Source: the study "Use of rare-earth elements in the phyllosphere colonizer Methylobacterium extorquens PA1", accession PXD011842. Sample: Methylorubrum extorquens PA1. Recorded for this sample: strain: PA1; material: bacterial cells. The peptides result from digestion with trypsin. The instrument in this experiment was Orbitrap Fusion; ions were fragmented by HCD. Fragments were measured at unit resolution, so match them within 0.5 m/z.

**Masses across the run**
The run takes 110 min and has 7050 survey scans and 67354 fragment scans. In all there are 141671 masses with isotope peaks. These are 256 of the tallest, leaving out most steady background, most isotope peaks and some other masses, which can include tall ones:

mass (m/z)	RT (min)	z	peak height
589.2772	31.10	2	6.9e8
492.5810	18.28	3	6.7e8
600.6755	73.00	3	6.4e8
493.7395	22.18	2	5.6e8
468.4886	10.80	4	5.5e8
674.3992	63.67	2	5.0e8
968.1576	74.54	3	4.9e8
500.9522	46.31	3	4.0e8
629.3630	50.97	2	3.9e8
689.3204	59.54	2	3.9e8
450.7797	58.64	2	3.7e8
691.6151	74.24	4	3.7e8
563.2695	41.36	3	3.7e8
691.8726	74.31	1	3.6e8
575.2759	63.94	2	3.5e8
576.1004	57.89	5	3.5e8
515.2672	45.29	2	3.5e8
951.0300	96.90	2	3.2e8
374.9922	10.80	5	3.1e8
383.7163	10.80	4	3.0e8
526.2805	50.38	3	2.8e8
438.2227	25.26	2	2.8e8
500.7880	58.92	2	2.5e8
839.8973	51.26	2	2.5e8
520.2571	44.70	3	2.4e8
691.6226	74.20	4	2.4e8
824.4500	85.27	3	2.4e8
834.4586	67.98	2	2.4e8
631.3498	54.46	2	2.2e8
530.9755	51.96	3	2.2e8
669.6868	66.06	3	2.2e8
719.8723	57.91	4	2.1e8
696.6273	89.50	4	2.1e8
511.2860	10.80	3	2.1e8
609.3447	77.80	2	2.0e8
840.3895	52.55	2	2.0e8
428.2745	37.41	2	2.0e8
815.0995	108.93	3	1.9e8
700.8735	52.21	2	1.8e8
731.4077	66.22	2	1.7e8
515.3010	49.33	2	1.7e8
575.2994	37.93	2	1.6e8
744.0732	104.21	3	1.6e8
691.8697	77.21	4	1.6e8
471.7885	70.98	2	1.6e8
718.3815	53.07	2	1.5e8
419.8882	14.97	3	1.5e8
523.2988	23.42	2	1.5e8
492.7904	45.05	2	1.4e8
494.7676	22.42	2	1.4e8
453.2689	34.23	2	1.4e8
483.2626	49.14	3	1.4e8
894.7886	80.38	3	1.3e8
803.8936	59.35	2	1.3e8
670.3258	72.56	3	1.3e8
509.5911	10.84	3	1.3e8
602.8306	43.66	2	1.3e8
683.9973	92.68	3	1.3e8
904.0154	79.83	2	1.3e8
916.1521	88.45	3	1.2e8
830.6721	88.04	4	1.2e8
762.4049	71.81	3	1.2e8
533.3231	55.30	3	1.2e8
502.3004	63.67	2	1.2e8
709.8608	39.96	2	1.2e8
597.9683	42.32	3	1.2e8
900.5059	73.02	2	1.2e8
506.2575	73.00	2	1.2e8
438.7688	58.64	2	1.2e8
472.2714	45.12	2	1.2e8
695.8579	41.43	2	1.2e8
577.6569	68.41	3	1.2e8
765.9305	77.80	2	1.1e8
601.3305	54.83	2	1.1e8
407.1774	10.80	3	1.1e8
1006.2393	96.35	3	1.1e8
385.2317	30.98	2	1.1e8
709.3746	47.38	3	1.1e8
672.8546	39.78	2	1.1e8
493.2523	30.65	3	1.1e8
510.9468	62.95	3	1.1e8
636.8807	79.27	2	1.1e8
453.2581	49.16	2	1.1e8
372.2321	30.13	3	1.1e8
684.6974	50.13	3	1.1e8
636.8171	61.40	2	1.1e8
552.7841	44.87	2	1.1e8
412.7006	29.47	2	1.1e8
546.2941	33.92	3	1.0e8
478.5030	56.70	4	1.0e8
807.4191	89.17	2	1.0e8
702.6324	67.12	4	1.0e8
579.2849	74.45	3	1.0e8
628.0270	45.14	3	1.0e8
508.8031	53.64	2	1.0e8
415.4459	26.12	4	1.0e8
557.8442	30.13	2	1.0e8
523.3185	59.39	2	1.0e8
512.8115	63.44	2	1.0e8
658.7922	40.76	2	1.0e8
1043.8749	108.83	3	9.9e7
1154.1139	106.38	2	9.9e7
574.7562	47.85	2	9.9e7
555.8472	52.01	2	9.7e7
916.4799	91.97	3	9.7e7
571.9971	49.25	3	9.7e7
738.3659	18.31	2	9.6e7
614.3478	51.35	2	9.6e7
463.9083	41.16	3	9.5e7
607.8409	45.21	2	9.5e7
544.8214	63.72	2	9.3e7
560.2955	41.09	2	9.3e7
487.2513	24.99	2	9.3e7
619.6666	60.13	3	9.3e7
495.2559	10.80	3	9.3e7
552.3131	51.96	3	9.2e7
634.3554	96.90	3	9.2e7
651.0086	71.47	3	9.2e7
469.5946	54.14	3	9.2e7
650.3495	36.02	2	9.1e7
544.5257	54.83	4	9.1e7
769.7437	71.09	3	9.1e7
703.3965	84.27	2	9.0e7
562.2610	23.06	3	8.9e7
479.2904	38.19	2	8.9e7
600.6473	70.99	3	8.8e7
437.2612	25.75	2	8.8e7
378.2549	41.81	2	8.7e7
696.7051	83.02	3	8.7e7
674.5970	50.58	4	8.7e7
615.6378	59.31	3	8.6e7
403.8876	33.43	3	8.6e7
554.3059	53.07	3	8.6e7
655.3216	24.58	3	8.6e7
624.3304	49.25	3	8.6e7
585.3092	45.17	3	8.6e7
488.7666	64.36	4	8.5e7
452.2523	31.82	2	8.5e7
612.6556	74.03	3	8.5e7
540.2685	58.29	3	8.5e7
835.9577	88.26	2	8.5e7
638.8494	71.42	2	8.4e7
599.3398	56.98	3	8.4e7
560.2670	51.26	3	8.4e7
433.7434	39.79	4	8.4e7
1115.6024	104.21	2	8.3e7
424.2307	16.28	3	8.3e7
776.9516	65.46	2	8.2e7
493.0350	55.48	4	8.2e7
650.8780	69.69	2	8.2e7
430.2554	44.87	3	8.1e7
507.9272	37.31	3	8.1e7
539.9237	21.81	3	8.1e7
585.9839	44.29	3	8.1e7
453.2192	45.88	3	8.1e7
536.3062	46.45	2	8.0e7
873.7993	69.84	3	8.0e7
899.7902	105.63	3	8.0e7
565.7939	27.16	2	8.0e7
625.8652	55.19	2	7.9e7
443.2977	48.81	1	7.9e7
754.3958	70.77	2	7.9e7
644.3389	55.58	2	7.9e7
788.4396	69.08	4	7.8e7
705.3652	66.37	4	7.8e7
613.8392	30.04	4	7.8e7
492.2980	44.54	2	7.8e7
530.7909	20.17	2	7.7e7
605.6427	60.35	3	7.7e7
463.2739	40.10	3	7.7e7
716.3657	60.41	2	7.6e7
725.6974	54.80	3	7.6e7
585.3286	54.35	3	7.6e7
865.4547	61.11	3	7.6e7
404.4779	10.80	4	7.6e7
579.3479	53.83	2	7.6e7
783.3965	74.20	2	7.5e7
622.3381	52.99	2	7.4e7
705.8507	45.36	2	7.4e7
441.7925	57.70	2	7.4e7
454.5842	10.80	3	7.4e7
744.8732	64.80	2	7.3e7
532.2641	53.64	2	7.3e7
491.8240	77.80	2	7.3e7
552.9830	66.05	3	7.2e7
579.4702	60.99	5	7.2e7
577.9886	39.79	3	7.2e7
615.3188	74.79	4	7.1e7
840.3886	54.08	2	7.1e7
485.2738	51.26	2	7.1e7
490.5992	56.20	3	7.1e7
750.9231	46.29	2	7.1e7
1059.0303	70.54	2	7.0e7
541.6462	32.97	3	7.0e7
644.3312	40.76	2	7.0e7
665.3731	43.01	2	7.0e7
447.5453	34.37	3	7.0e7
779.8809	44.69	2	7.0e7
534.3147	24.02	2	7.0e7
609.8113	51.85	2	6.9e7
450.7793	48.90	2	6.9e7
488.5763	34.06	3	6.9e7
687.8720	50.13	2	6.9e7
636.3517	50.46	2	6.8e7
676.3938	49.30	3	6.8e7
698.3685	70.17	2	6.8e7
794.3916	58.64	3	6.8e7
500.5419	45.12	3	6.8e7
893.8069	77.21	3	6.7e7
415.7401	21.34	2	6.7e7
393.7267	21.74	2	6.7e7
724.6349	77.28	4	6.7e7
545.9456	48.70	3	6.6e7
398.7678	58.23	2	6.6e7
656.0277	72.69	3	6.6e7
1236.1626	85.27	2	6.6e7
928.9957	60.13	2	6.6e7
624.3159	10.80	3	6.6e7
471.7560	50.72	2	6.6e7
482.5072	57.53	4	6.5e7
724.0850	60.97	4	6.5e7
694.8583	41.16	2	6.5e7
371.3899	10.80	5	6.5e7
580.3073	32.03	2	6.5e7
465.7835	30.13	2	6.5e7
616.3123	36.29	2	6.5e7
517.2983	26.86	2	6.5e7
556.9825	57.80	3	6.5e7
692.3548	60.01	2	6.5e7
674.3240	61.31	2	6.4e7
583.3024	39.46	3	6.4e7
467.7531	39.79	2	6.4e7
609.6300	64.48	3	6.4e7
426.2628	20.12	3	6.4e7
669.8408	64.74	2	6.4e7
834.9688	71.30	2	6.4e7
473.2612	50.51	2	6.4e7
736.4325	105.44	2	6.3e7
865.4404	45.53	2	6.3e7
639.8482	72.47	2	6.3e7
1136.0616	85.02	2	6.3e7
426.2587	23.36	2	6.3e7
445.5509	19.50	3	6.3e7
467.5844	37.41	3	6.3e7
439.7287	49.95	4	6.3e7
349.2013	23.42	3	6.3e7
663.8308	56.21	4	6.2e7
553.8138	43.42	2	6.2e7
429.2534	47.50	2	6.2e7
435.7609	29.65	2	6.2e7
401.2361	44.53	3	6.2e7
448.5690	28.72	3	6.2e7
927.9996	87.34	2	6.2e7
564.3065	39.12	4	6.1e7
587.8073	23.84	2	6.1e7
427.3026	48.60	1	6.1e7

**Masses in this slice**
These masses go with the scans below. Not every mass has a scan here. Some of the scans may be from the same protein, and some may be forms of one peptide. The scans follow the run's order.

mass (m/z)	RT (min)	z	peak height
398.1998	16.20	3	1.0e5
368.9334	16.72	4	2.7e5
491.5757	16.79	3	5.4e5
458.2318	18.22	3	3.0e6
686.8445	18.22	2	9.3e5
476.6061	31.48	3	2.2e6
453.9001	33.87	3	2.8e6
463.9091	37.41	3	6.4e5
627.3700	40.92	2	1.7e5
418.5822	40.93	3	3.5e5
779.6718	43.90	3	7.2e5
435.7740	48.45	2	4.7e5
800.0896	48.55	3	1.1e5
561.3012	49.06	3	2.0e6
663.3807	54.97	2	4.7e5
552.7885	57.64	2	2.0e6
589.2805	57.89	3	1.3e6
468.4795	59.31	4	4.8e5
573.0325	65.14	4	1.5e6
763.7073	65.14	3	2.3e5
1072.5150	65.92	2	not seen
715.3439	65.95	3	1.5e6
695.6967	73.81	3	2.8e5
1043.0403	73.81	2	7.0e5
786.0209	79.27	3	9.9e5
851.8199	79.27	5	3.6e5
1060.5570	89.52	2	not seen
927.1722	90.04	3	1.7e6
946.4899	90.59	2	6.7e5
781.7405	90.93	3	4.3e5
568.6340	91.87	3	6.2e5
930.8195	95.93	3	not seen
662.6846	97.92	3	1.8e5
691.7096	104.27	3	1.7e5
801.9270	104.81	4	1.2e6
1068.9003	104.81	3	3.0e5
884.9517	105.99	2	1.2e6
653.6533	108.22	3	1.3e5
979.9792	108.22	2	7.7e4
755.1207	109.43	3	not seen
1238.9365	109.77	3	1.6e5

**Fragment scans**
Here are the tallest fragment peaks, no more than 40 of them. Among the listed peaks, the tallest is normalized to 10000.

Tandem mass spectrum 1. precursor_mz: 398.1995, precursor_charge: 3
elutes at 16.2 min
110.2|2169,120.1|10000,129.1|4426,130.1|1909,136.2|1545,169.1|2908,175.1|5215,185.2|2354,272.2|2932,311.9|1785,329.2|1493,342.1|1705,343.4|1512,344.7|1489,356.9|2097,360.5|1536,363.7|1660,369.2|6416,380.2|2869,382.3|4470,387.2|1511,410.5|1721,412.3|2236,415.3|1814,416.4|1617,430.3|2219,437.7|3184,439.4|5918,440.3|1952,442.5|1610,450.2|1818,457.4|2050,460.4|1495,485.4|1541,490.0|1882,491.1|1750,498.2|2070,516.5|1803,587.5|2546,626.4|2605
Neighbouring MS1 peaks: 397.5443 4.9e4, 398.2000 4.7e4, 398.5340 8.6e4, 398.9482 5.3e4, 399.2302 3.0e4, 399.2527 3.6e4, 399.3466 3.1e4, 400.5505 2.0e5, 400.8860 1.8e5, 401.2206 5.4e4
Best match: (pyro)-QGFGGHKEPPR
Est. probability: 99%
Labelled peaks:
- y1, 175.1
- y2, 272.2
- y3, 369.2
- y3^2+, 185.2
- y4, 498.2
- y5, 626.4
- y6^2+, 382.3
- y8^2+, 439.4
- b2, 169.1
- b5 or y8-H2O^2+, 430.3
- imm(H), 110.2
- imm(F), 120.1

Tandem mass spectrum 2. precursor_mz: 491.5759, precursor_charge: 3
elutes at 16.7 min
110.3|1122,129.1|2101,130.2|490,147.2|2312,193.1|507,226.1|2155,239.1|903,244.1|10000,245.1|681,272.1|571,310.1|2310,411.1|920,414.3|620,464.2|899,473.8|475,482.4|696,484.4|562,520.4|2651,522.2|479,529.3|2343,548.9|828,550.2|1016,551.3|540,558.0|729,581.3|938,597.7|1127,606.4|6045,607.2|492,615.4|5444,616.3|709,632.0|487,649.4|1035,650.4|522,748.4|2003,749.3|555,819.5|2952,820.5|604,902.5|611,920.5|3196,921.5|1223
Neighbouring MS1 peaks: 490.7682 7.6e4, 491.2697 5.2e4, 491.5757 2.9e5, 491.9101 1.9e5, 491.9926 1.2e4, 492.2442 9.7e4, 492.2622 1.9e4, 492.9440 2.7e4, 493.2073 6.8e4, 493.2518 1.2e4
Best match: DGHTAVVYDRDPK
Est. probability: 99%
Labelled peaks:
- y1, 147.2
- y2, 244.1
- b3, 310.1
- b4, 411.1
- b5, 482.4
- b6, 581.3
- b10^2+, 558.0
- b11^2+, 615.4
- y1-H2O, 129.1
- y2-H2O, 226.1
- b5-H2O, 464.2
- b10-H2O^2+, 548.9
- b11-H2O^2+, 606.4
- imm(H), 110.3

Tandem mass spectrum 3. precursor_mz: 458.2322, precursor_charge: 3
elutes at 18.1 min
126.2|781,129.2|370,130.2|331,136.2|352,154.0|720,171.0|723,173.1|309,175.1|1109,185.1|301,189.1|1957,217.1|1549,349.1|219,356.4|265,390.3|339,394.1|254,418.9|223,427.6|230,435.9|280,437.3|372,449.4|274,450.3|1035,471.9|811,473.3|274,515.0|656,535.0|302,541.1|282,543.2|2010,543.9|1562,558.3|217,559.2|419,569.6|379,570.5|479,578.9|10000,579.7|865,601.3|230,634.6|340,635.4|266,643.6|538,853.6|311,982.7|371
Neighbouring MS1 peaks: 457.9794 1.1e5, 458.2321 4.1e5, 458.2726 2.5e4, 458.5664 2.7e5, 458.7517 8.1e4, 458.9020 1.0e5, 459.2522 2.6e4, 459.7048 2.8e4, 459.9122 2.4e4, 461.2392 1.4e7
Best match: SEAGSALREPAER
Est. probability: 99%
Labelled peaks:
- y1, 175.1
- y5, 601.3
- y7^2+, 435.9
- y9^2+, 515.0
- y10^2+, 543.2
- y11^2+, 578.9
- y12^2+, 643.6
- b2, 217.1
- a2, 189.1

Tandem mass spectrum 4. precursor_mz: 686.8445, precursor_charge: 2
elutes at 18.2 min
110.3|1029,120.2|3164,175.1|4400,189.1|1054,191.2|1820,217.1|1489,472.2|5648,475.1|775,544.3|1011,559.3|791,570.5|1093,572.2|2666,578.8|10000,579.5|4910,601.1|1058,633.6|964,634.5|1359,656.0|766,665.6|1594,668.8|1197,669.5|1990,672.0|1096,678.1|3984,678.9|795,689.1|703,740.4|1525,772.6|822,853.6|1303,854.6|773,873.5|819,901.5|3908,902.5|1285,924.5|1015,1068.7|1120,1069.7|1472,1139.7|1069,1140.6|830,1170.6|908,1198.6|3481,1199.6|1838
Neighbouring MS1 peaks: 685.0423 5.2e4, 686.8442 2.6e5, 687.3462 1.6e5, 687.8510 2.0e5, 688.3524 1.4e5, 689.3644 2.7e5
Same neutral mass as scan 3, in a different charge state and at about the same time. Shared peaks include that scan's b2, y1 and y11^2+.
Best match: SEAGSALREPAER
Est. probability: 90%
Labelled peaks:
- y1, 175.1
- y4, 472.2
- y11^2+, 578.8
- b2, 217.1
- b9, 901.5
- b12, 1198.6
- y6-NH3, 740.4
- y8-NH3, 924.5
- y11-NH3, 1139.7
- y12-H2O^2+, 634.5
- a2, 189.1
- a6, 475.1
- a12, 1170.6
- prec-H2O^2+, 678.1
- b9 iso1, 902.5
- y11-NH3 iso1, 1140.6
- b12 iso1, 1199.6

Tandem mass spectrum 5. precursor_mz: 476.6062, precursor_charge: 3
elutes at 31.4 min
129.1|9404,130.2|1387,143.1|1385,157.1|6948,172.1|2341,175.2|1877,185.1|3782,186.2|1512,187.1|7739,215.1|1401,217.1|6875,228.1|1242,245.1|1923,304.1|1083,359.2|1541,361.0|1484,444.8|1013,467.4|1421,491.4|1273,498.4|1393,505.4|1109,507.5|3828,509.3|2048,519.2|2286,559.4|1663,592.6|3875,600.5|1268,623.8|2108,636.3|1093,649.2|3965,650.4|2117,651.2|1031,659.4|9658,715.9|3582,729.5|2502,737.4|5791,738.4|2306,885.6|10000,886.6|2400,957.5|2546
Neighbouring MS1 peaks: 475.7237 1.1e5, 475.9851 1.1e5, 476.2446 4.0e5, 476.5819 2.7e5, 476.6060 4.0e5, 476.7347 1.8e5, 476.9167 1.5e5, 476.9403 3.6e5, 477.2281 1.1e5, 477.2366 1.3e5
Best match: MLAVKPTQTVSPR
Est. probability: 99%
Labelled peaks:
- y1, 175.2
- y3, 359.2
- y5, 559.4
- y8, 885.6
- y9^2+, 507.5
- y11^2+, 592.6
- y12^2+, 649.2
- b2, 245.1
- y1-H2O, 157.1
- y9-H2O^2+, 498.4
- a2, 217.1
- y8 iso1, 886.6

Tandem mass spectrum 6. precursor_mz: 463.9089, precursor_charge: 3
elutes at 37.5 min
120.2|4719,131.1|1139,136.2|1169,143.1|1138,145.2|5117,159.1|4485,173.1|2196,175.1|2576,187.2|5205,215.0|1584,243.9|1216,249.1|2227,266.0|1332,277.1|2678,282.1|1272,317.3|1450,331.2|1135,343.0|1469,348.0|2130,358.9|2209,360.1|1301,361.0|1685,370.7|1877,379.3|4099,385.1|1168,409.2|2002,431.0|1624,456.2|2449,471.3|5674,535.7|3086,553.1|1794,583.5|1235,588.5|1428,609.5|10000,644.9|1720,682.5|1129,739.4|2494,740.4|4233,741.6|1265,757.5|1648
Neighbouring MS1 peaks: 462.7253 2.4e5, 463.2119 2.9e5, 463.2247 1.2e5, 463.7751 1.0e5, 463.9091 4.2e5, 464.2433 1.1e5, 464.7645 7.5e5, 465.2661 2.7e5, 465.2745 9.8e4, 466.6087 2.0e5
Best match: TAFEALPEAERR
Est. probability: 99%
Labelled peaks:
- y1, 175.1
- y2, 331.2
- y6, 757.5
- y6^2+, 379.3
- y8^2+, 471.3
- y9^2+, 535.7
- y10^2+, 609.5
- y11^2+, 644.9
- b2, 173.1
- b6^2+, 317.3
- a2, 145.2
- imm(F), 120.2

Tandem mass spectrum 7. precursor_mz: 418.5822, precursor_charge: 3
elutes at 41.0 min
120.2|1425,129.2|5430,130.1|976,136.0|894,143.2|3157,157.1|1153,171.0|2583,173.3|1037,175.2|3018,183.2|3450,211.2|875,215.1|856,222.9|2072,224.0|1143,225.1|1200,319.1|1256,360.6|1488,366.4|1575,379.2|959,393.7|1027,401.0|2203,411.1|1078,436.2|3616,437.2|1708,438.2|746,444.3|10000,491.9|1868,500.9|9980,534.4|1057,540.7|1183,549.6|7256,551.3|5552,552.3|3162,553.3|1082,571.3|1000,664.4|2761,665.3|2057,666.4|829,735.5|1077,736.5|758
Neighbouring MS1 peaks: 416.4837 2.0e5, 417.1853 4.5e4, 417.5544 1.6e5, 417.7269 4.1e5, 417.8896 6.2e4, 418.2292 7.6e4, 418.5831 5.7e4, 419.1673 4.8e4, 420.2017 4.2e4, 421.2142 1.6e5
Best match: GVPLTVNELRR
Est. probability: 98%
Labelled peaks:
- y1, 175.2
- y3, 444.3
- y3^2+, 222.9
- y8^2+, 500.9
- y9^2+, 549.6
- a2, 129.2
- b2 or y1-H2O, 157.1

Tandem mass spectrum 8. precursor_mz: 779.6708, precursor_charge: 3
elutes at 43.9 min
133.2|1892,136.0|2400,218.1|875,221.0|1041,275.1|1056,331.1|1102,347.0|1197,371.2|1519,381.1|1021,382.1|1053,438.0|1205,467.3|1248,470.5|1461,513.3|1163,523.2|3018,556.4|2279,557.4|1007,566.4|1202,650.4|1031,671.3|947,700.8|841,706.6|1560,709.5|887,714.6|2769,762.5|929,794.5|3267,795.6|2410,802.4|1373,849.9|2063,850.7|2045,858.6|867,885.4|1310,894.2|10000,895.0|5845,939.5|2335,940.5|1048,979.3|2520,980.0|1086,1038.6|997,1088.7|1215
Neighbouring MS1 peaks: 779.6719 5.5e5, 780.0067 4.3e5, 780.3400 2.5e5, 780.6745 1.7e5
Best match: YGC(cam)GIAQC(cam)GAC(cam)TVHMDGQPVR
Est. probability: 99%
Labelled peaks:
- y3, 371.2
- y5, 556.4
- y6, 671.3
- y7, 802.4
- y8, 939.5
- y8^2+, 470.5
- y9, 1038.6
- y13^2+, 714.6
- y14^2+, 794.5
- y15^2+, 858.6
- y16^2+, 894.2
- y18^2+, 979.3
- y19^3+, 706.6
- b2, 221.0
- b3, 381.1
- y11^2+ or b12^2+, 650.4
- y5 iso1, 557.4
- y8 iso1, 940.5

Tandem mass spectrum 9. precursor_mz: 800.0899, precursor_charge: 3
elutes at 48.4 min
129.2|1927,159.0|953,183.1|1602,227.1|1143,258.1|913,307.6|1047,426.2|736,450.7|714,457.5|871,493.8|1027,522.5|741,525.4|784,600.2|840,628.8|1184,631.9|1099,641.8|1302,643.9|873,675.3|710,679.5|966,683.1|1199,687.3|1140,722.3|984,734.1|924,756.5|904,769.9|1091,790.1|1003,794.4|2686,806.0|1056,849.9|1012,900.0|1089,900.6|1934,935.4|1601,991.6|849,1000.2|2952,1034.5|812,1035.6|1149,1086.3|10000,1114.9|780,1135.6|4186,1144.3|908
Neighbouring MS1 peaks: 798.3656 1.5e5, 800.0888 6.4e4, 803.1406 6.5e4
Best match: KVTAEAGC(cam)AIIGQTAELAPADRR
Est. probability: 90%
Labelled peaks:
- y5^2+, 307.6
- y17^2+, 900.0
- y18^2+, 935.4
- y19^2+, 1000.2
- y20^2+, 1035.6
- y21^2+, 1086.3
- y22^2+, 1135.6
- b6, 600.2
- b11, 1114.9
- b21^2+, 1034.5
- b13-NH3^2+ or b13-H2O^2+, 641.8
- prec-H2O^3+, 794.4

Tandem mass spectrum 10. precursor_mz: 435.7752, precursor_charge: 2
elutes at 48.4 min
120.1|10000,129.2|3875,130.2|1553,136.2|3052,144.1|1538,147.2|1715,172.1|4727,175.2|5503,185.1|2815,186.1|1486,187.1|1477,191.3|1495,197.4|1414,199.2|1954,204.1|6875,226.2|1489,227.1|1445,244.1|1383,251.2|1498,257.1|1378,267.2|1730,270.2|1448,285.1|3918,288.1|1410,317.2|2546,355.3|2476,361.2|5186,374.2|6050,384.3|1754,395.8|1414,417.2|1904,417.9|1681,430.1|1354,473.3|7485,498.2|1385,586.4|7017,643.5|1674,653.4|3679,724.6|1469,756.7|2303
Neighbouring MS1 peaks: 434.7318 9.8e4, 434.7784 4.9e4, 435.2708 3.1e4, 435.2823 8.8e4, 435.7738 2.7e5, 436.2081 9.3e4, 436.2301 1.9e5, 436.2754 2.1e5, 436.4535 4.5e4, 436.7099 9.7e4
Best match: NGLIVGIGK
Est. probability: 99%
Labelled peaks:
- y1, 147.2
- y2, 204.1
- y3, 317.2
- y4, 374.2
- y5, 473.3
- y6, 586.4
- b2, 172.1
- b3, 285.1
- b8, 724.6
- b3-H2O, 267.2
- a2, 144.1
- a3, 257.1

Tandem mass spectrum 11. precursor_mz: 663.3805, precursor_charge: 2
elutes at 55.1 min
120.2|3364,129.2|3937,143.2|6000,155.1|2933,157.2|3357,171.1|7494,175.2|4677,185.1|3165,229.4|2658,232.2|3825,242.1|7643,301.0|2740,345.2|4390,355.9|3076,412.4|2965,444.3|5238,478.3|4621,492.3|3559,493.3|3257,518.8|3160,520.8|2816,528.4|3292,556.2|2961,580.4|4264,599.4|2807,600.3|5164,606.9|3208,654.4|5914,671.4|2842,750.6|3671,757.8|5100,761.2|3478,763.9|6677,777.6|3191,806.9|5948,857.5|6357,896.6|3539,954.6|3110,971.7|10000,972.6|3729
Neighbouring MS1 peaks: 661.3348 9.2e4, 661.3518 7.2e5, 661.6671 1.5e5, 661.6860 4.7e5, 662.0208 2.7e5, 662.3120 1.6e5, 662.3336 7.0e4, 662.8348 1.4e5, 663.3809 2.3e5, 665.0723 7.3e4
Best match: AVALNGEQVVLGR
Est. probability: 99%
Labelled peaks:
- y1, 175.2
- y2, 232.2
- y3, 345.2
- y4, 444.3
- y6, 671.4
- y8, 857.5
- y9, 971.7
- b2, 171.1
- b3, 242.1
- y1-H2O, 157.2
- a2, 143.2
- prec-H2O^2+, 654.4
- y9 iso1, 972.6

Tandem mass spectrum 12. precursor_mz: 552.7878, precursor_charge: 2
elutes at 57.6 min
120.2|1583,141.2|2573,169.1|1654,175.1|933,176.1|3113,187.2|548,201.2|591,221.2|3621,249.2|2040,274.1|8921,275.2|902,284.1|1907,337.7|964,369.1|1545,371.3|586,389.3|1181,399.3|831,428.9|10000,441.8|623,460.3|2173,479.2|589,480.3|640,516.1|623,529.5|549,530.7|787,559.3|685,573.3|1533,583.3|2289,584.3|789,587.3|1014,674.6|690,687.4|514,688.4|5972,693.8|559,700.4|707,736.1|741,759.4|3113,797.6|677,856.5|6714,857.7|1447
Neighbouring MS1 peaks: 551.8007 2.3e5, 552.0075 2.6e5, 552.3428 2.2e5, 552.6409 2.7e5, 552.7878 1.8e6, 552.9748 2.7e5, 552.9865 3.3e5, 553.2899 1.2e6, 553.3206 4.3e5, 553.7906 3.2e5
Best match: FTPADIADVR
Est. probability: 99%
Labelled peaks:
- y1, 175.1
- y2, 274.1
- y3, 389.3
- y4, 460.3
- y5, 573.3
- y6, 688.4
- y7, 759.4
- y8, 856.5
- y8^2+, 428.9
- y9^2+, 479.2
- b2, 249.2
- b4-H2O, 399.3
- a2, 221.2
- y8 iso1, 857.7

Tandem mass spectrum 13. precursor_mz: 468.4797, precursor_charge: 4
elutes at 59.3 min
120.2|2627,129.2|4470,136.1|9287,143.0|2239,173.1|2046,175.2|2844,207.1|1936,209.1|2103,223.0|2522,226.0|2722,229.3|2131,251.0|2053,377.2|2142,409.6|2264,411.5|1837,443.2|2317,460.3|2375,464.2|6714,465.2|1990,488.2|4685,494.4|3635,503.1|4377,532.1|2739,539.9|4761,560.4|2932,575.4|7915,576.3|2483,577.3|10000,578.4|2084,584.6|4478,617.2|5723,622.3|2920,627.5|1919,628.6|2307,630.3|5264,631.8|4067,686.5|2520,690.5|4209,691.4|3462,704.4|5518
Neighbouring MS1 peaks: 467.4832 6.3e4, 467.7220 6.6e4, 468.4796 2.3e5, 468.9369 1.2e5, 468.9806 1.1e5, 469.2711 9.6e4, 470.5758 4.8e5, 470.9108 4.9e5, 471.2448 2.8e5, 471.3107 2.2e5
Best match: SREDESYADKLLSAMR
Est. probability: 99%
Labelled peaks:
- y1, 175.2
- y3, 377.2
- y4, 464.2
- y5, 577.3
- y6, 690.5
- y9^2+, 503.1
- y10^2+, 584.6
- b4, 488.2
- b5, 617.2
- a4, 460.3
- b12^2+ or b6, 704.4
- imm(Y), 136.1
- y4 iso1, 465.2
- y5 iso1, 578.4

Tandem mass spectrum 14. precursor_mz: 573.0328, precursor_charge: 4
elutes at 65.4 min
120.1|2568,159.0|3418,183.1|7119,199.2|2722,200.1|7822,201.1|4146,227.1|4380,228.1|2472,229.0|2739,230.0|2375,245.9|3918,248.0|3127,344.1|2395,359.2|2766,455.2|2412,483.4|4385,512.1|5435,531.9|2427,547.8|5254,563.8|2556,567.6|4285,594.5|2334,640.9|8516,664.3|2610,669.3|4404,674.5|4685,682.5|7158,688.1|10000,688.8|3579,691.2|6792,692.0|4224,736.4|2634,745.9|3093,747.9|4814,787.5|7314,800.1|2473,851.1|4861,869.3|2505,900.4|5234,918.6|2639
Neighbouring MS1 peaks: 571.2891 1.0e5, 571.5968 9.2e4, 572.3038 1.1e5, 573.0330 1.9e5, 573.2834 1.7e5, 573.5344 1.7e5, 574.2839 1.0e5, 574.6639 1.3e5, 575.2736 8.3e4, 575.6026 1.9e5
Best match: QVPEVELLTWAGHC(cam)EVHER
Est. probability: 99%
Labelled peaks:
- y5, 669.3
- y9^2+, 547.8
- y10^2+, 640.9
- y11^2+, 691.2
- y12^2+, 747.9
- y14^2+, 869.3
- y15^2+, 918.6
- y17^3+, 688.1
- b6-H2O, 664.3
- a2, 200.1
- b6 or y11-H2O^2+, 682.5
- imm(W), 159.0

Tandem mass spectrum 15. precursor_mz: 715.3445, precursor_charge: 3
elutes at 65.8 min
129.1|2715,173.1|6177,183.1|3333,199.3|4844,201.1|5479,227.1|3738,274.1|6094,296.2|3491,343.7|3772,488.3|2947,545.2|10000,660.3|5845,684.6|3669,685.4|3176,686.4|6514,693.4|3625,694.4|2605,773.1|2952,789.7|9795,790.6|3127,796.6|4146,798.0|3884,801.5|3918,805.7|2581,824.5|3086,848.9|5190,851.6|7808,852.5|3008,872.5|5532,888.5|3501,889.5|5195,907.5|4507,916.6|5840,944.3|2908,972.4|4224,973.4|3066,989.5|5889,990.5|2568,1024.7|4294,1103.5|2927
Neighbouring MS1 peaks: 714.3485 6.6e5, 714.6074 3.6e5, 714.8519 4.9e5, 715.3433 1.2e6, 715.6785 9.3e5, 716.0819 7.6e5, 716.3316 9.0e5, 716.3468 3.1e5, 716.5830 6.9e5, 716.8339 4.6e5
Best match: EALETMTHEITVEDGLAER
Est. probability: 99%
Labelled peaks:
- y4, 488.3
- y5, 545.2
- y6, 660.3
- y8, 888.5
- y9, 989.5
- y15^2+, 851.6
- y17^2+, 972.4
- b2, 201.1
- b2-H2O, 183.1
- b3-H2O, 296.2
- a2, 173.1
- y9 iso1, 990.5

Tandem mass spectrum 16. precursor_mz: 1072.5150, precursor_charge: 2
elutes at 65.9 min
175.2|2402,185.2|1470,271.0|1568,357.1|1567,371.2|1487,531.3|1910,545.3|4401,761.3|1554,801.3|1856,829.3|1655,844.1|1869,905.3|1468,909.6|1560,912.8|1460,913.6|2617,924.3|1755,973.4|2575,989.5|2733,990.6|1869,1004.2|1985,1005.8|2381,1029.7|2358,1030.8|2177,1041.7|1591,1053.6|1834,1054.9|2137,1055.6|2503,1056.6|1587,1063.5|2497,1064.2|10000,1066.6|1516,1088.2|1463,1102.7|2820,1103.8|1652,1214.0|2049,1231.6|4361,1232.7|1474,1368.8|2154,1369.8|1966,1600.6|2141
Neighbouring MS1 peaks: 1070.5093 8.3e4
Best match: EALETMTHEITVEDGLAER
Est. probability: 90%
Labelled peaks:
- y1, 175.2
- y5, 545.3
- y9, 989.5
- y10, 1102.7
- y11, 1231.6
- y12, 1368.8
- y14, 1600.6
- y14^2+, 801.3
- b8, 913.6
- y3-H2O, 357.1
- prec-H2O^2+, 1063.5
- y9 iso1, 990.6
- y10 iso1, 1103.8
- y11 iso1, 1232.7
- y12 iso1, 1369.8

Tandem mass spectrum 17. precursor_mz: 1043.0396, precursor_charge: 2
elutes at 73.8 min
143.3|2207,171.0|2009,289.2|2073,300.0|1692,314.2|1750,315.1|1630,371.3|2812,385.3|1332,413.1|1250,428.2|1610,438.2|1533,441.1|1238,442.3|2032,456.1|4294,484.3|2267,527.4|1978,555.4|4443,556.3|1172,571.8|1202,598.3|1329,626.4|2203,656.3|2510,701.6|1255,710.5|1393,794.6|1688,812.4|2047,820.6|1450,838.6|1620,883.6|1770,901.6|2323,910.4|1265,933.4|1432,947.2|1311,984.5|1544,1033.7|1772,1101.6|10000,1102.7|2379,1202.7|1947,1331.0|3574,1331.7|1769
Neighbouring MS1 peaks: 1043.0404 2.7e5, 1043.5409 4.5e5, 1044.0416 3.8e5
Best match: AVEALAAEGATPASSLEDLAAK
Est. probability: 99%
Labelled peaks:
- y3, 289.2
- y9, 933.4
- y11, 1101.6
- y12, 1202.7
- b2, 171.0
- b3, 300.0
- b4, 371.3
- b5, 484.3
- b6, 555.4
- b7, 626.4
- b9, 812.4
- b10, 883.6
- b11, 984.5
- y4-NH3, 385.3
- a2, 143.3
- a6, 527.4
- a7, 598.3
- b6 iso1, 556.3
- y11 iso1, 1102.7

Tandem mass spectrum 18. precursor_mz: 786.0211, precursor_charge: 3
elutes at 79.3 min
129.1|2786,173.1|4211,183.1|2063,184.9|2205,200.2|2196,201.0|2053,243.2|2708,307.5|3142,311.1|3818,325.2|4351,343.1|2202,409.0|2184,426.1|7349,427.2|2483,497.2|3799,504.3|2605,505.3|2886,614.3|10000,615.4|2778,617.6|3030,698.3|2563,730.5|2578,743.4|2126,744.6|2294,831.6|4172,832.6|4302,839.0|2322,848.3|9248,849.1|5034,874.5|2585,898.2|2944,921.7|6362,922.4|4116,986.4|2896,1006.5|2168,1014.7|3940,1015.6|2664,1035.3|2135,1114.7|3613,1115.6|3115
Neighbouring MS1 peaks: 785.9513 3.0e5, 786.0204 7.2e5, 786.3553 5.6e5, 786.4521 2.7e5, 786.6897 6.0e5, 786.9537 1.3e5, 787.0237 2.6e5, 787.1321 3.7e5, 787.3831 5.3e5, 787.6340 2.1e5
Best match: EAQDAFPC(cam)HWEELEPGVWR
Est. probability: 90%
Labelled peaks:
- y5, 614.3
- y6, 743.4
- y13^2+, 848.3
- y14^2+, 921.7
- y16^2+, 1014.7
- y2-H2O, 343.1
- y13-H2O^2+, 839.0
- b2-H2O, 183.1
- b3-H2O, 311.1
- b4-H2O, 426.1
- b5-H2O, 497.2
- a2, 173.1
- y5 iso1, 615.4

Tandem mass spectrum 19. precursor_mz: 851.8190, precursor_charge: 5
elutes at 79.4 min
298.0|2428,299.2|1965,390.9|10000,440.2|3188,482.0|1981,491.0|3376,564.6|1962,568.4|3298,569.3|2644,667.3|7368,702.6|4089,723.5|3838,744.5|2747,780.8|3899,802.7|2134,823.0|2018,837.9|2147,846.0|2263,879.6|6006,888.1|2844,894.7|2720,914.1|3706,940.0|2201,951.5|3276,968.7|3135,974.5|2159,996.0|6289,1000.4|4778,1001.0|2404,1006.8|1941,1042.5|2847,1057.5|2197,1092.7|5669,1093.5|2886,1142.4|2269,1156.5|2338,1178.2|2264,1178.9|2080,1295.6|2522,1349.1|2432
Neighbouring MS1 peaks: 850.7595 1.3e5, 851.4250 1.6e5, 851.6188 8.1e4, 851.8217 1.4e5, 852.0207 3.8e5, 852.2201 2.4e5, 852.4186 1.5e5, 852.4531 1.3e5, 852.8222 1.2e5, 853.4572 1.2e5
Best match: RPSQVVLVTEC(cam)SMADNIAVANPDIEFIKPC(cam)N(deam)LC(cam)PHMK
Est. probability: 35%
Other contenders: RPSQVVLVTEC(cam)SMADNIAVAN(deam)PDIEFIKPC(cam)NLC(cam)PHMK [15%]; RPSQVVLVTEC(cam)SMADNIAVANPDIEFIKPC(cam)NLC(cam)PHMK at M+1 [15%]
Labelled peaks, taking the likeliest candidate:
- y17^2+, 1057.5
- y19^2+, 1142.4
- y20^2+, 1178.2
- y23^2+, 1349.1
- b5, 568.4
- b6, 667.3
- b7^2+, 390.9
- b8, 879.6
- b8^2+, 440.2
- b9^2+, 491.0
- b13^2+, 744.5
- y8-H2O, 1042.5
- b16^2+ or y14^2+, 894.7
- y28^3+ or b10-NH3, 1092.7

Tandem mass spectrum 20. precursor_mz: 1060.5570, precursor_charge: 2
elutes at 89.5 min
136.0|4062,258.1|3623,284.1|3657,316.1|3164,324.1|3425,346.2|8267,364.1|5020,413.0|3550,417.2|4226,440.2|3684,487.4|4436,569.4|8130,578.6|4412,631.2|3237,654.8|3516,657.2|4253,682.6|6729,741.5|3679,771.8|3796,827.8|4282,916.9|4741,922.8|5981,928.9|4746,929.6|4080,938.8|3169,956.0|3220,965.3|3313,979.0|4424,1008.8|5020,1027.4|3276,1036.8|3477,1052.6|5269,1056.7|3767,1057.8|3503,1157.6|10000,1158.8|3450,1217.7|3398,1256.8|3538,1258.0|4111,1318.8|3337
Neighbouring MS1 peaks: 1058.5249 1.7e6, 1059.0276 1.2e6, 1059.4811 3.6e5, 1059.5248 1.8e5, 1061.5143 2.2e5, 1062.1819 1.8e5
Best match: LSYLAC(cam)GVVTSDGDLPLALR
Est. probability: 90%
Labelled peaks:
- y5, 569.4
- y6, 682.6
- y10, 1056.7
- y11, 1157.6
- y12, 1256.8
- b3, 364.1
- b3-H2O, 346.2
- imm(Y), 136.0
- y11 iso1, 1158.8

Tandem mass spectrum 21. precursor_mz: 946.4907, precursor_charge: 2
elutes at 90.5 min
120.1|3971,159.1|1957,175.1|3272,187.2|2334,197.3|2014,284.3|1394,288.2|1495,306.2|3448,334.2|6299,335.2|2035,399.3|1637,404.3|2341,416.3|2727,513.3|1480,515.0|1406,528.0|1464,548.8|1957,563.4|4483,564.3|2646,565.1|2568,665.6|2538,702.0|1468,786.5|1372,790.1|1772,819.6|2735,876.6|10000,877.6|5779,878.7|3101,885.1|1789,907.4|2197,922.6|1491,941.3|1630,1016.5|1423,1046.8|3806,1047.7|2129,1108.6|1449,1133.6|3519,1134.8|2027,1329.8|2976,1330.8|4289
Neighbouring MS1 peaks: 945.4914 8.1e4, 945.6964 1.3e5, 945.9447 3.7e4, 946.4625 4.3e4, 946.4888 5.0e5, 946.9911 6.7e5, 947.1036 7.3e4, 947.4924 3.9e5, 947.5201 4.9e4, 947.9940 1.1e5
Best match: FWNDPVSGIGPSAYLIR
Est. probability: 99%
Labelled peaks:
- y1, 175.1
- y2, 288.2
- y7, 819.6
- y8, 876.6
- y10, 1046.8
- y11, 1133.6
- y13, 1329.8
- y13^2+, 665.6
- b2, 334.2
- b4, 563.4
- b9, 1016.5
- y10-H2O^2+, 515.0
- a2, 306.2
- imm(W), 159.1
- y8 iso1, 877.6
- y10 iso1, 1047.7
- y11 iso1, 1134.8

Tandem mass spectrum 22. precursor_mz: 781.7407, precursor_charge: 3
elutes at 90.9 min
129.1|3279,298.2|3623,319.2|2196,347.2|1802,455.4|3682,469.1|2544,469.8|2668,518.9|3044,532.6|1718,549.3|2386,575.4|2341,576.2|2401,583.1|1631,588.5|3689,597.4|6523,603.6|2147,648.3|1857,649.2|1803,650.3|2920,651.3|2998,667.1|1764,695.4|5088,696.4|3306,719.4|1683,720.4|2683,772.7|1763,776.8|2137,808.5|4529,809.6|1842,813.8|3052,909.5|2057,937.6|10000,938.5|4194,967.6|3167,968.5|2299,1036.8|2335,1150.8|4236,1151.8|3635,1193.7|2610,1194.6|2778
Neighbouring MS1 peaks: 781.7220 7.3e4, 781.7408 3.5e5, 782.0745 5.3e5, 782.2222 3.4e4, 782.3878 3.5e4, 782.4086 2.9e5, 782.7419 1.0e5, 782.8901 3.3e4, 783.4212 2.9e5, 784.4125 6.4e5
Best match: NDRLPVIEVNPETFAVMVDGK
Est. probability: 99%
Labelled peaks:
- y3, 319.2
- y5, 549.3
- y6, 648.3
- y7, 719.4
- y9, 967.6
- y11, 1193.7
- y11^2+, 597.4
- b6, 695.4
- b7, 808.5
- b8, 937.6
- b9, 1036.8
- b9^2+, 518.9
- b10, 1150.8
- b10^2+, 576.2
- y1-H2O, 129.1
- y11-H2O^2+, 588.5
- b7 iso1, 809.6
- b8 iso1, 938.5
- y9 iso1, 968.5
- b10 iso1, 1151.8

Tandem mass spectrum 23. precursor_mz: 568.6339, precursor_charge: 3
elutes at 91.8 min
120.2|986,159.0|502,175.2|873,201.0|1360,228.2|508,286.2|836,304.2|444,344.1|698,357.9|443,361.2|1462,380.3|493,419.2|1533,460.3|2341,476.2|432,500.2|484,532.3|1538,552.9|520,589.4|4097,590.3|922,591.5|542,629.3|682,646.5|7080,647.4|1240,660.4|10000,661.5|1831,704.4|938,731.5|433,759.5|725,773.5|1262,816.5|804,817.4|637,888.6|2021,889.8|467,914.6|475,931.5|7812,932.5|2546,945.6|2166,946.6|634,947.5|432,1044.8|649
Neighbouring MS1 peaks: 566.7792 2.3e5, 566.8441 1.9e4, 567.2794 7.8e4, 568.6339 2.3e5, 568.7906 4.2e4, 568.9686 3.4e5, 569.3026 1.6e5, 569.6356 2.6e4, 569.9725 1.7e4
Best match: RFDLNLGDIAEVWR
Est. probability: 99%
Labelled peaks:
- y1, 175.2
- y2, 361.2
- y3, 460.3
- y4, 589.4
- y5, 660.4
- y6, 773.5
- y7, 888.6
- y8, 945.6
- b2, 304.2
- b3, 419.2
- b4, 532.3
- b5, 646.5
- b6, 759.5
- b6^2+, 380.3
- b7, 816.5
- b8, 931.5
- b9, 1044.8
- y2-NH3, 344.1
- b2-H2O, 286.2
- b5-NH3, 629.3
- b8-NH3, 914.6
- a6, 731.5
- imm(F), 120.2
- imm(W), 159.0
- y4 iso1, 590.3
- b5 iso1, 647.4
- y5 iso1, 661.5
- y7 iso1, 889.8
- b8 iso1, 932.5
- y8 iso1, 946.6

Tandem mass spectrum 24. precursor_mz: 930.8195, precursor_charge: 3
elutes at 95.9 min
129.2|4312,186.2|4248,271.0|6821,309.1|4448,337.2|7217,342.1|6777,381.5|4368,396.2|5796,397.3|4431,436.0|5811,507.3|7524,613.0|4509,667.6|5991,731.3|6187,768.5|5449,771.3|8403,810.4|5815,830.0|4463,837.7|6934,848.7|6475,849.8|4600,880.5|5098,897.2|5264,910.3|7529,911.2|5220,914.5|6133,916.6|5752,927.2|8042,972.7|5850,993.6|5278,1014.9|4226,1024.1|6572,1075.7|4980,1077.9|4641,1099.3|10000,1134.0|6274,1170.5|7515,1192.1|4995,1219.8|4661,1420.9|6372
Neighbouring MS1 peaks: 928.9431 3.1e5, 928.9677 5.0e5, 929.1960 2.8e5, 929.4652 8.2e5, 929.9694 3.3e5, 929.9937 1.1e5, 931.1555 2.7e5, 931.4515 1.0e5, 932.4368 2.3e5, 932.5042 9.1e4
Best match: no reliable match

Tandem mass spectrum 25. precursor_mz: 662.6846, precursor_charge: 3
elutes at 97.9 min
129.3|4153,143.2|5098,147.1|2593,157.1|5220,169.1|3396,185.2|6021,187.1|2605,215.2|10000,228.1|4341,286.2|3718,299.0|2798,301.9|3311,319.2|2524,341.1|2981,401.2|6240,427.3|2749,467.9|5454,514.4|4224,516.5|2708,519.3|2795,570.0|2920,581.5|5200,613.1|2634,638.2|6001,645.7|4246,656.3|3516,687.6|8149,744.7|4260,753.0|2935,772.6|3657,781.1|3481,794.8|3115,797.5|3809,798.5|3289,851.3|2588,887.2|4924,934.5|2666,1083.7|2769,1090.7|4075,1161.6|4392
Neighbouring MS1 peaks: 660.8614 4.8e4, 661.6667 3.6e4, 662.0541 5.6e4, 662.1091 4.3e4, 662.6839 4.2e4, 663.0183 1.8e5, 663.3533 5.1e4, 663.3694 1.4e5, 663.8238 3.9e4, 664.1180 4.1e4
Best match: VDADVIVLAGVHFMAETAK
Est. probability: 99%
Labelled peaks:
- y1, 147.1
- y3, 319.2
- y5, 519.3
- y7, 797.5
- y8, 934.5
- y8^2+, 467.9
- y10, 1090.7
- y11, 1161.6
- y11^2+, 581.5
- y12^2+, 638.2
- y13^2+, 687.6
- y16^2+, 851.3
- b2, 215.2
- b3, 286.2
- b4, 401.2
- y1-H2O, 129.3
- a2, 187.1

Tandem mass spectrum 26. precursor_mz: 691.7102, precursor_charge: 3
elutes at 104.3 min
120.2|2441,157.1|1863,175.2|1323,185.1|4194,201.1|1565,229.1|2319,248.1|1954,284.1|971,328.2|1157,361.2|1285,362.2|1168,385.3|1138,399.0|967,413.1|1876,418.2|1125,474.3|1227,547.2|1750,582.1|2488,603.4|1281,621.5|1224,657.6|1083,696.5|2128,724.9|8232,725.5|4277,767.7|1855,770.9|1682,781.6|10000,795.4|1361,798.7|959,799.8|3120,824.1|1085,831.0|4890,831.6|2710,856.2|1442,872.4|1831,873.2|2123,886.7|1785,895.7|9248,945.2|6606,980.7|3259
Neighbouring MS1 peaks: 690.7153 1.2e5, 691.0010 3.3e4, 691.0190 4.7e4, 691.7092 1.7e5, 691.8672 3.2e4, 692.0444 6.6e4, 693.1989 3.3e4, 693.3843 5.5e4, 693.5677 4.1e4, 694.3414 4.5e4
Best match: LAVEVLGWLAADEDRLFR
Est. probability: 99%
Labelled peaks:
- y1, 175.2
- y9^2+, 547.2
- y10^2+, 603.4
- y11^2+, 696.5
- y12^2+, 724.9
- y13^2+, 781.6
- y14^2+, 831.0
- y15^2+, 895.7
- y16^2+, 945.2
- y17^2+, 980.7
- b2, 185.1
- b3, 284.1
- b4, 413.1
- a4, 385.3
- a2 or y1-H2O, 157.1
- y3-NH3 or y6^2+, 418.2
- imm(F), 120.2

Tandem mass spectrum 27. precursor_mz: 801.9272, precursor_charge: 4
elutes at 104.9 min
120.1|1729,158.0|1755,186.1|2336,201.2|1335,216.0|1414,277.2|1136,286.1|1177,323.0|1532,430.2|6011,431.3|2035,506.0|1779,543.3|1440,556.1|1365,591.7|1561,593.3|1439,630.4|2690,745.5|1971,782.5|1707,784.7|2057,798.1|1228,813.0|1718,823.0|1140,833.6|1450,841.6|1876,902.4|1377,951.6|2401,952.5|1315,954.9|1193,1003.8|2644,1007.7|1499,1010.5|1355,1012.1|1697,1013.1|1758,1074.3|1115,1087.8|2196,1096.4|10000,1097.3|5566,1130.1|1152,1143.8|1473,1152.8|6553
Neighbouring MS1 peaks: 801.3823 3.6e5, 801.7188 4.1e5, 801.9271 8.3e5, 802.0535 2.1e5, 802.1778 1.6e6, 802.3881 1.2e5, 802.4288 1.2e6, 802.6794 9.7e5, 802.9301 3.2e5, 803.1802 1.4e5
Best match: NAVVLAHNYQAPEIFHTVADIVGDSLALAR
Est. probability: 90%
Labelled peaks:
- y4, 430.2
- y4^2+, 216.0
- y5, 543.3
- y6, 630.4
- y7, 745.5
- b2, 186.1
- b10^2+, 556.1
- b20^2+, 1096.4
- b21^2+, 1152.8
- b21-H2O^2+, 1143.8
- a2 or y1-NH3, 158.0
- imm(F), 120.1
- y4 iso1, 431.3

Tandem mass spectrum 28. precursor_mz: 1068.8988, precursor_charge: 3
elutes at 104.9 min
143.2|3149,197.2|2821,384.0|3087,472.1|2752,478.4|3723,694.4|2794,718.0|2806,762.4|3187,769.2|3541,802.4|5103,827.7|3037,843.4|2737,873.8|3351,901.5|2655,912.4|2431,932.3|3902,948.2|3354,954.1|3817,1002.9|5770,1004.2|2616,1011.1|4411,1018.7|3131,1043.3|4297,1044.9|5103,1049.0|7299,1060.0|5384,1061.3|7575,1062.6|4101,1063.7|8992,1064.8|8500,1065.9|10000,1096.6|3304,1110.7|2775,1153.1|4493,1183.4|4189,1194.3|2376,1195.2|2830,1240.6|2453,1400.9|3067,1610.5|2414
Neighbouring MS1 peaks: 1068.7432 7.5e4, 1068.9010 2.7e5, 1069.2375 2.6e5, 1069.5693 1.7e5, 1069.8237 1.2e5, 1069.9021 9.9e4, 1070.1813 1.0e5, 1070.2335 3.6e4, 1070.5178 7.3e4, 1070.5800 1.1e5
Best match: NAVVLAHNYQAPEIFHTVADIVGDSLALAR
Est. probability: 90%
Labelled peaks:
- y8, 802.4
- y9, 901.5
- y14, 1400.9
- y16^2+, 843.4
- b4, 384.0
- b10, 1110.7
- b18^2+, 1002.9
- b29^3+, 1011.1
- y15^2+ or b21^3+, 769.2

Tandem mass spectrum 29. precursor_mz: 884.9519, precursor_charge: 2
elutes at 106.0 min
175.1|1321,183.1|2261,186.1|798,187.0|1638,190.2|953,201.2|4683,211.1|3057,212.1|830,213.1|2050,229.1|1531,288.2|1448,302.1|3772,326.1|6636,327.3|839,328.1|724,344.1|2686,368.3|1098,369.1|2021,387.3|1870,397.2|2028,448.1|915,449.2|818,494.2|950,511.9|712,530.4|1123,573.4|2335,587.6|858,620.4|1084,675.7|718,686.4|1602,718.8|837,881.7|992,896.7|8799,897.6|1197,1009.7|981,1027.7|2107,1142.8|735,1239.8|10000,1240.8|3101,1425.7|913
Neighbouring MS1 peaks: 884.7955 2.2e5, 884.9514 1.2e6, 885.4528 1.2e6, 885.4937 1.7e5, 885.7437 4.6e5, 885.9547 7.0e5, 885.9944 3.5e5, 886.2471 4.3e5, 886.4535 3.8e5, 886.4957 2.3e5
Best match: EVDADPDMPLLWVIR
Est. probability: 99%
Labelled peaks:
- y1, 175.1
- y2, 288.2
- y3, 387.3
- y4, 573.4
- y5, 686.4
- y7, 896.7
- y8, 1027.7
- y9, 1142.8
- y10, 1239.8
- y10^2+, 620.4
- y12, 1425.7
- b2, 229.1
- b3, 344.1
- b5, 530.4
- b2-H2O, 211.1
- b3-H2O, 326.1
- b4-H2O, 397.2
- a2, 201.2
- y7 iso1, 897.6
- y10 iso1, 1240.8

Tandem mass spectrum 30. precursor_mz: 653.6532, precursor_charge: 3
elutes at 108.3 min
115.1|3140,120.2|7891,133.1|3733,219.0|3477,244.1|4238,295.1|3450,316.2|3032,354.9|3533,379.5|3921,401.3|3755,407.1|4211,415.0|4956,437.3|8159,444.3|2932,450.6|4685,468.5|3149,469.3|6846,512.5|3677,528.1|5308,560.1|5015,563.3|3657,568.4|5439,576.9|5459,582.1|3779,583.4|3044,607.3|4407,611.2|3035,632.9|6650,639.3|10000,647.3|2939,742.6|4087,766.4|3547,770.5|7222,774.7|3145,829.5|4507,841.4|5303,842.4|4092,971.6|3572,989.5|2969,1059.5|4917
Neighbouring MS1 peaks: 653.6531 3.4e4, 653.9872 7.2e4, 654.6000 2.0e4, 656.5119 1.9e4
Best match: DQVTEGQAAAFAMAVFFR
Est. probability: 99%
Labelled peaks:
- y3, 469.3
- y4, 568.4
- y5, 639.3
- y6, 770.5
- y7, 841.4
- y9, 1059.5
- b2, 244.1
- b4, 444.3
- b8, 829.5
- b9^2+, 450.6
- b11^2+, 560.1
- imm(F), 120.2

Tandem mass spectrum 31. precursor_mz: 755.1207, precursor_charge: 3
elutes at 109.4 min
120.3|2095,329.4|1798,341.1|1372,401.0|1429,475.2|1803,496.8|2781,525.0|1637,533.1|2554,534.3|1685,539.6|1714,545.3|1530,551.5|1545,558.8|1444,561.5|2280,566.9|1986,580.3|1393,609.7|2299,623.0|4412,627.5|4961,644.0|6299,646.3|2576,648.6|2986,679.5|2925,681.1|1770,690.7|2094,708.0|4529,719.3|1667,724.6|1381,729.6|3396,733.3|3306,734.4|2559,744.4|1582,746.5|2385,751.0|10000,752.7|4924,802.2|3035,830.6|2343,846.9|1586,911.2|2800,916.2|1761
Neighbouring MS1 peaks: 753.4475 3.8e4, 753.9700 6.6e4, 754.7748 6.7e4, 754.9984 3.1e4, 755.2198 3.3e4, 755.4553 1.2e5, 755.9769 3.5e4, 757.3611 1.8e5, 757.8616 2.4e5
Best match: unidentified

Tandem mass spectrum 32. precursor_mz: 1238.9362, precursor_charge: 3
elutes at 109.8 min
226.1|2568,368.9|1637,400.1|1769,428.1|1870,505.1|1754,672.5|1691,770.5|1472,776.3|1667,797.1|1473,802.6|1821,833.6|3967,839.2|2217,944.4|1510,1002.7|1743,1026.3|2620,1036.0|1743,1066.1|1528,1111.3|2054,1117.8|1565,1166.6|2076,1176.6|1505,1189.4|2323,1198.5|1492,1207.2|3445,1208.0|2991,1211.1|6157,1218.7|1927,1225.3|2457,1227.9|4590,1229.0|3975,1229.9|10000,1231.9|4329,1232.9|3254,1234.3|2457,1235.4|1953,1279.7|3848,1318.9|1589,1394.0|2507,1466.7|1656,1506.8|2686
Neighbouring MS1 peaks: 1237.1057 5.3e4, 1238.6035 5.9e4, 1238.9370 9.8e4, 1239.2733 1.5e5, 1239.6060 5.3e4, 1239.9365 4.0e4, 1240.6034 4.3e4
Best match: not identified

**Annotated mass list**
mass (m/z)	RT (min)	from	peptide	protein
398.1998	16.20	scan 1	(pyro)-QGFGGHKEPPR	gnd
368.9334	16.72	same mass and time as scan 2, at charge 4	DGHTAVVYDRDPK	gnd
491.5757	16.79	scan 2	DGHTAVVYDRDPK	gnd
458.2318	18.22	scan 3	SEAGSALREPAER	nadA
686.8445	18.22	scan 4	SEAGSALREPAER	nadA
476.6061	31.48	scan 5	MLAVKPTQTVSPR	nadA
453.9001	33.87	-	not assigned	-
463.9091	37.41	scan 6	TAFEALPEAERR	Trypsin-like peptidase domain-containing protein (A0AAX3WMR2)
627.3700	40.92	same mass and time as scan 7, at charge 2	GVPLTVNELRR	Metallo-beta-lactamase domain-containing protein (A0A1S1PDW5)
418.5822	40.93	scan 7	GVPLTVNELRR	Metallo-beta-lactamase domain-containing protein (A0A1S1PDW5)
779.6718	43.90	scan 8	YGC(cam)GIAQC(cam)GAC(cam)TVHMDGQPVR	(2Fe-2S)-binding protein (A0AAX3WJJ8)
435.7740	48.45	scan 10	NGLIVGIGK	ureC
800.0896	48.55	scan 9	KVTAEAGC(cam)AIIGQTAELAPADRR	deoA
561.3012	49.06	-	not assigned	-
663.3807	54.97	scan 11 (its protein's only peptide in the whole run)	AVALNGEQVVLGR	Putative rieske 2Fe-2S family protein (A0A2N9AY51) (rests on one peptide)
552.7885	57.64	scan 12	FTPADIADVR	nadA
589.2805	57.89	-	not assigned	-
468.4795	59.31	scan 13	SREDESYADKLLSAMR	gnd
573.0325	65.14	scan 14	QVPEVELLTWAGHC(cam)EVHER	nadA
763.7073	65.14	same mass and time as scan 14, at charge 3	QVPEVELLTWAGHC(cam)EVHER	nadA
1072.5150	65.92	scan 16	EALETMTHEITVEDGLAER	nadA
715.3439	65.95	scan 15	EALETMTHEITVEDGLAER	nadA
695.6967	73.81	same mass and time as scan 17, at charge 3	AVEALAAEGATPASSLEDLAAK	gnd
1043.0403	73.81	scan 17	AVEALAAEGATPASSLEDLAAK	gnd
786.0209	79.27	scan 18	EAQDAFPC(cam)HWEELEPGVWR	Metallo-beta-lactamase domain-containing protein (A0A1S1PDW5)
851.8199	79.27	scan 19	RPSQVVLVTEC(cam)SMADNIAVANPDIEFIKPC(cam)N(deam)LC(cam)PHMK (only a guess)	nadA, if the peptide is right
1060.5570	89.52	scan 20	LSYLAC(cam)GVVTSDGDLPLALR	ruvC
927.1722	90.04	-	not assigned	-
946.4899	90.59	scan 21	FWNDPVSGIGPSAYLIR	Metallo-beta-lactamase domain-containing protein (A0A1S1PDW5)
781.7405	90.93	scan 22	NDRLPVIEVNPETFAVMVDGK	ureC
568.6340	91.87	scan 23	RFDLNLGDIAEVWR	gnd
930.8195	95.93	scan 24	not assigned	-
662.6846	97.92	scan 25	VDADVIVLAGVHFMAETAK	nadA
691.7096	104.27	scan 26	LAVEVLGWLAADEDRLFR	Uncharacterized protein (A0A1S1P2C1)
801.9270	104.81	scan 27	NAVVLAHNYQAPEIFHTVADIVGDSLALAR	nadA
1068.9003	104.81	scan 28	NAVVLAHNYQAPEIFHTVADIVGDSLALAR	nadA
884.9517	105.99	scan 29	EVDADPDMPLLWVIR	(2Fe-2S)-binding protein (A0AAX3WJJ8)
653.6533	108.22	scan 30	DQVTEGQAAAFAMAVFFR	deoA
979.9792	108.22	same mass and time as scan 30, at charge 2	DQVTEGQAAAFAMAVFFR	deoA
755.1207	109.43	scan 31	not assigned	-
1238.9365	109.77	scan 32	not assigned	-

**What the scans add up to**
- Scans 1, 2, 13, 17 and 23: 5 peptides of Decarboxylating 6-phosphogluconate dehydrogenase (gnd, A0AAX3WGV5, Methylorubrum extorquens). These scans cover residues 22-56, 223-236 and 299-325 of its 330 residues.
- Scans 3, 4, 5, 12, 14, 15, 16, 25, 27 and 28: 7 peptides of Quinolinate synthase (nadA, A0AAX3W8X3, Methylorubrum extorquens). These scans cover residues 2-14, 52-81, 86-104, 194-222, 306-324 and 332-344 of its 347 residues. Scan 19 may belong here too.
- Scans 7, 18 and 21: 3 peptides of Metallo-beta-lactamase domain-containing protein (BK022_01280, A0A1S1PDW5, Methylorubrum extorquens). These scans cover residues 56-91 and 226-236 of its 290 residues.
- Scans 8 and 29: 2 peptides of (2Fe-2S)-binding protein (KEC54_04565, A0AAX3WJJ8, Methylorubrum extorquens). These scans cover residues 12-26 and 36-56 of its 151 residues.
- Scans 9 and 30: 2 peptides of Thymidine phosphorylase (deoA, A0AAX3W9F8, Methylorubrum extorquens). These scans cover residues 32-49 and 141-163 of its 436 residues.
- Scans 10 and 22: 2 peptides of Urease subunit alpha (ureC, A0A2N9AVL5, Methylorubrum extorquens). These scans cover residues 93-101 and 533-553 of its 572 residues.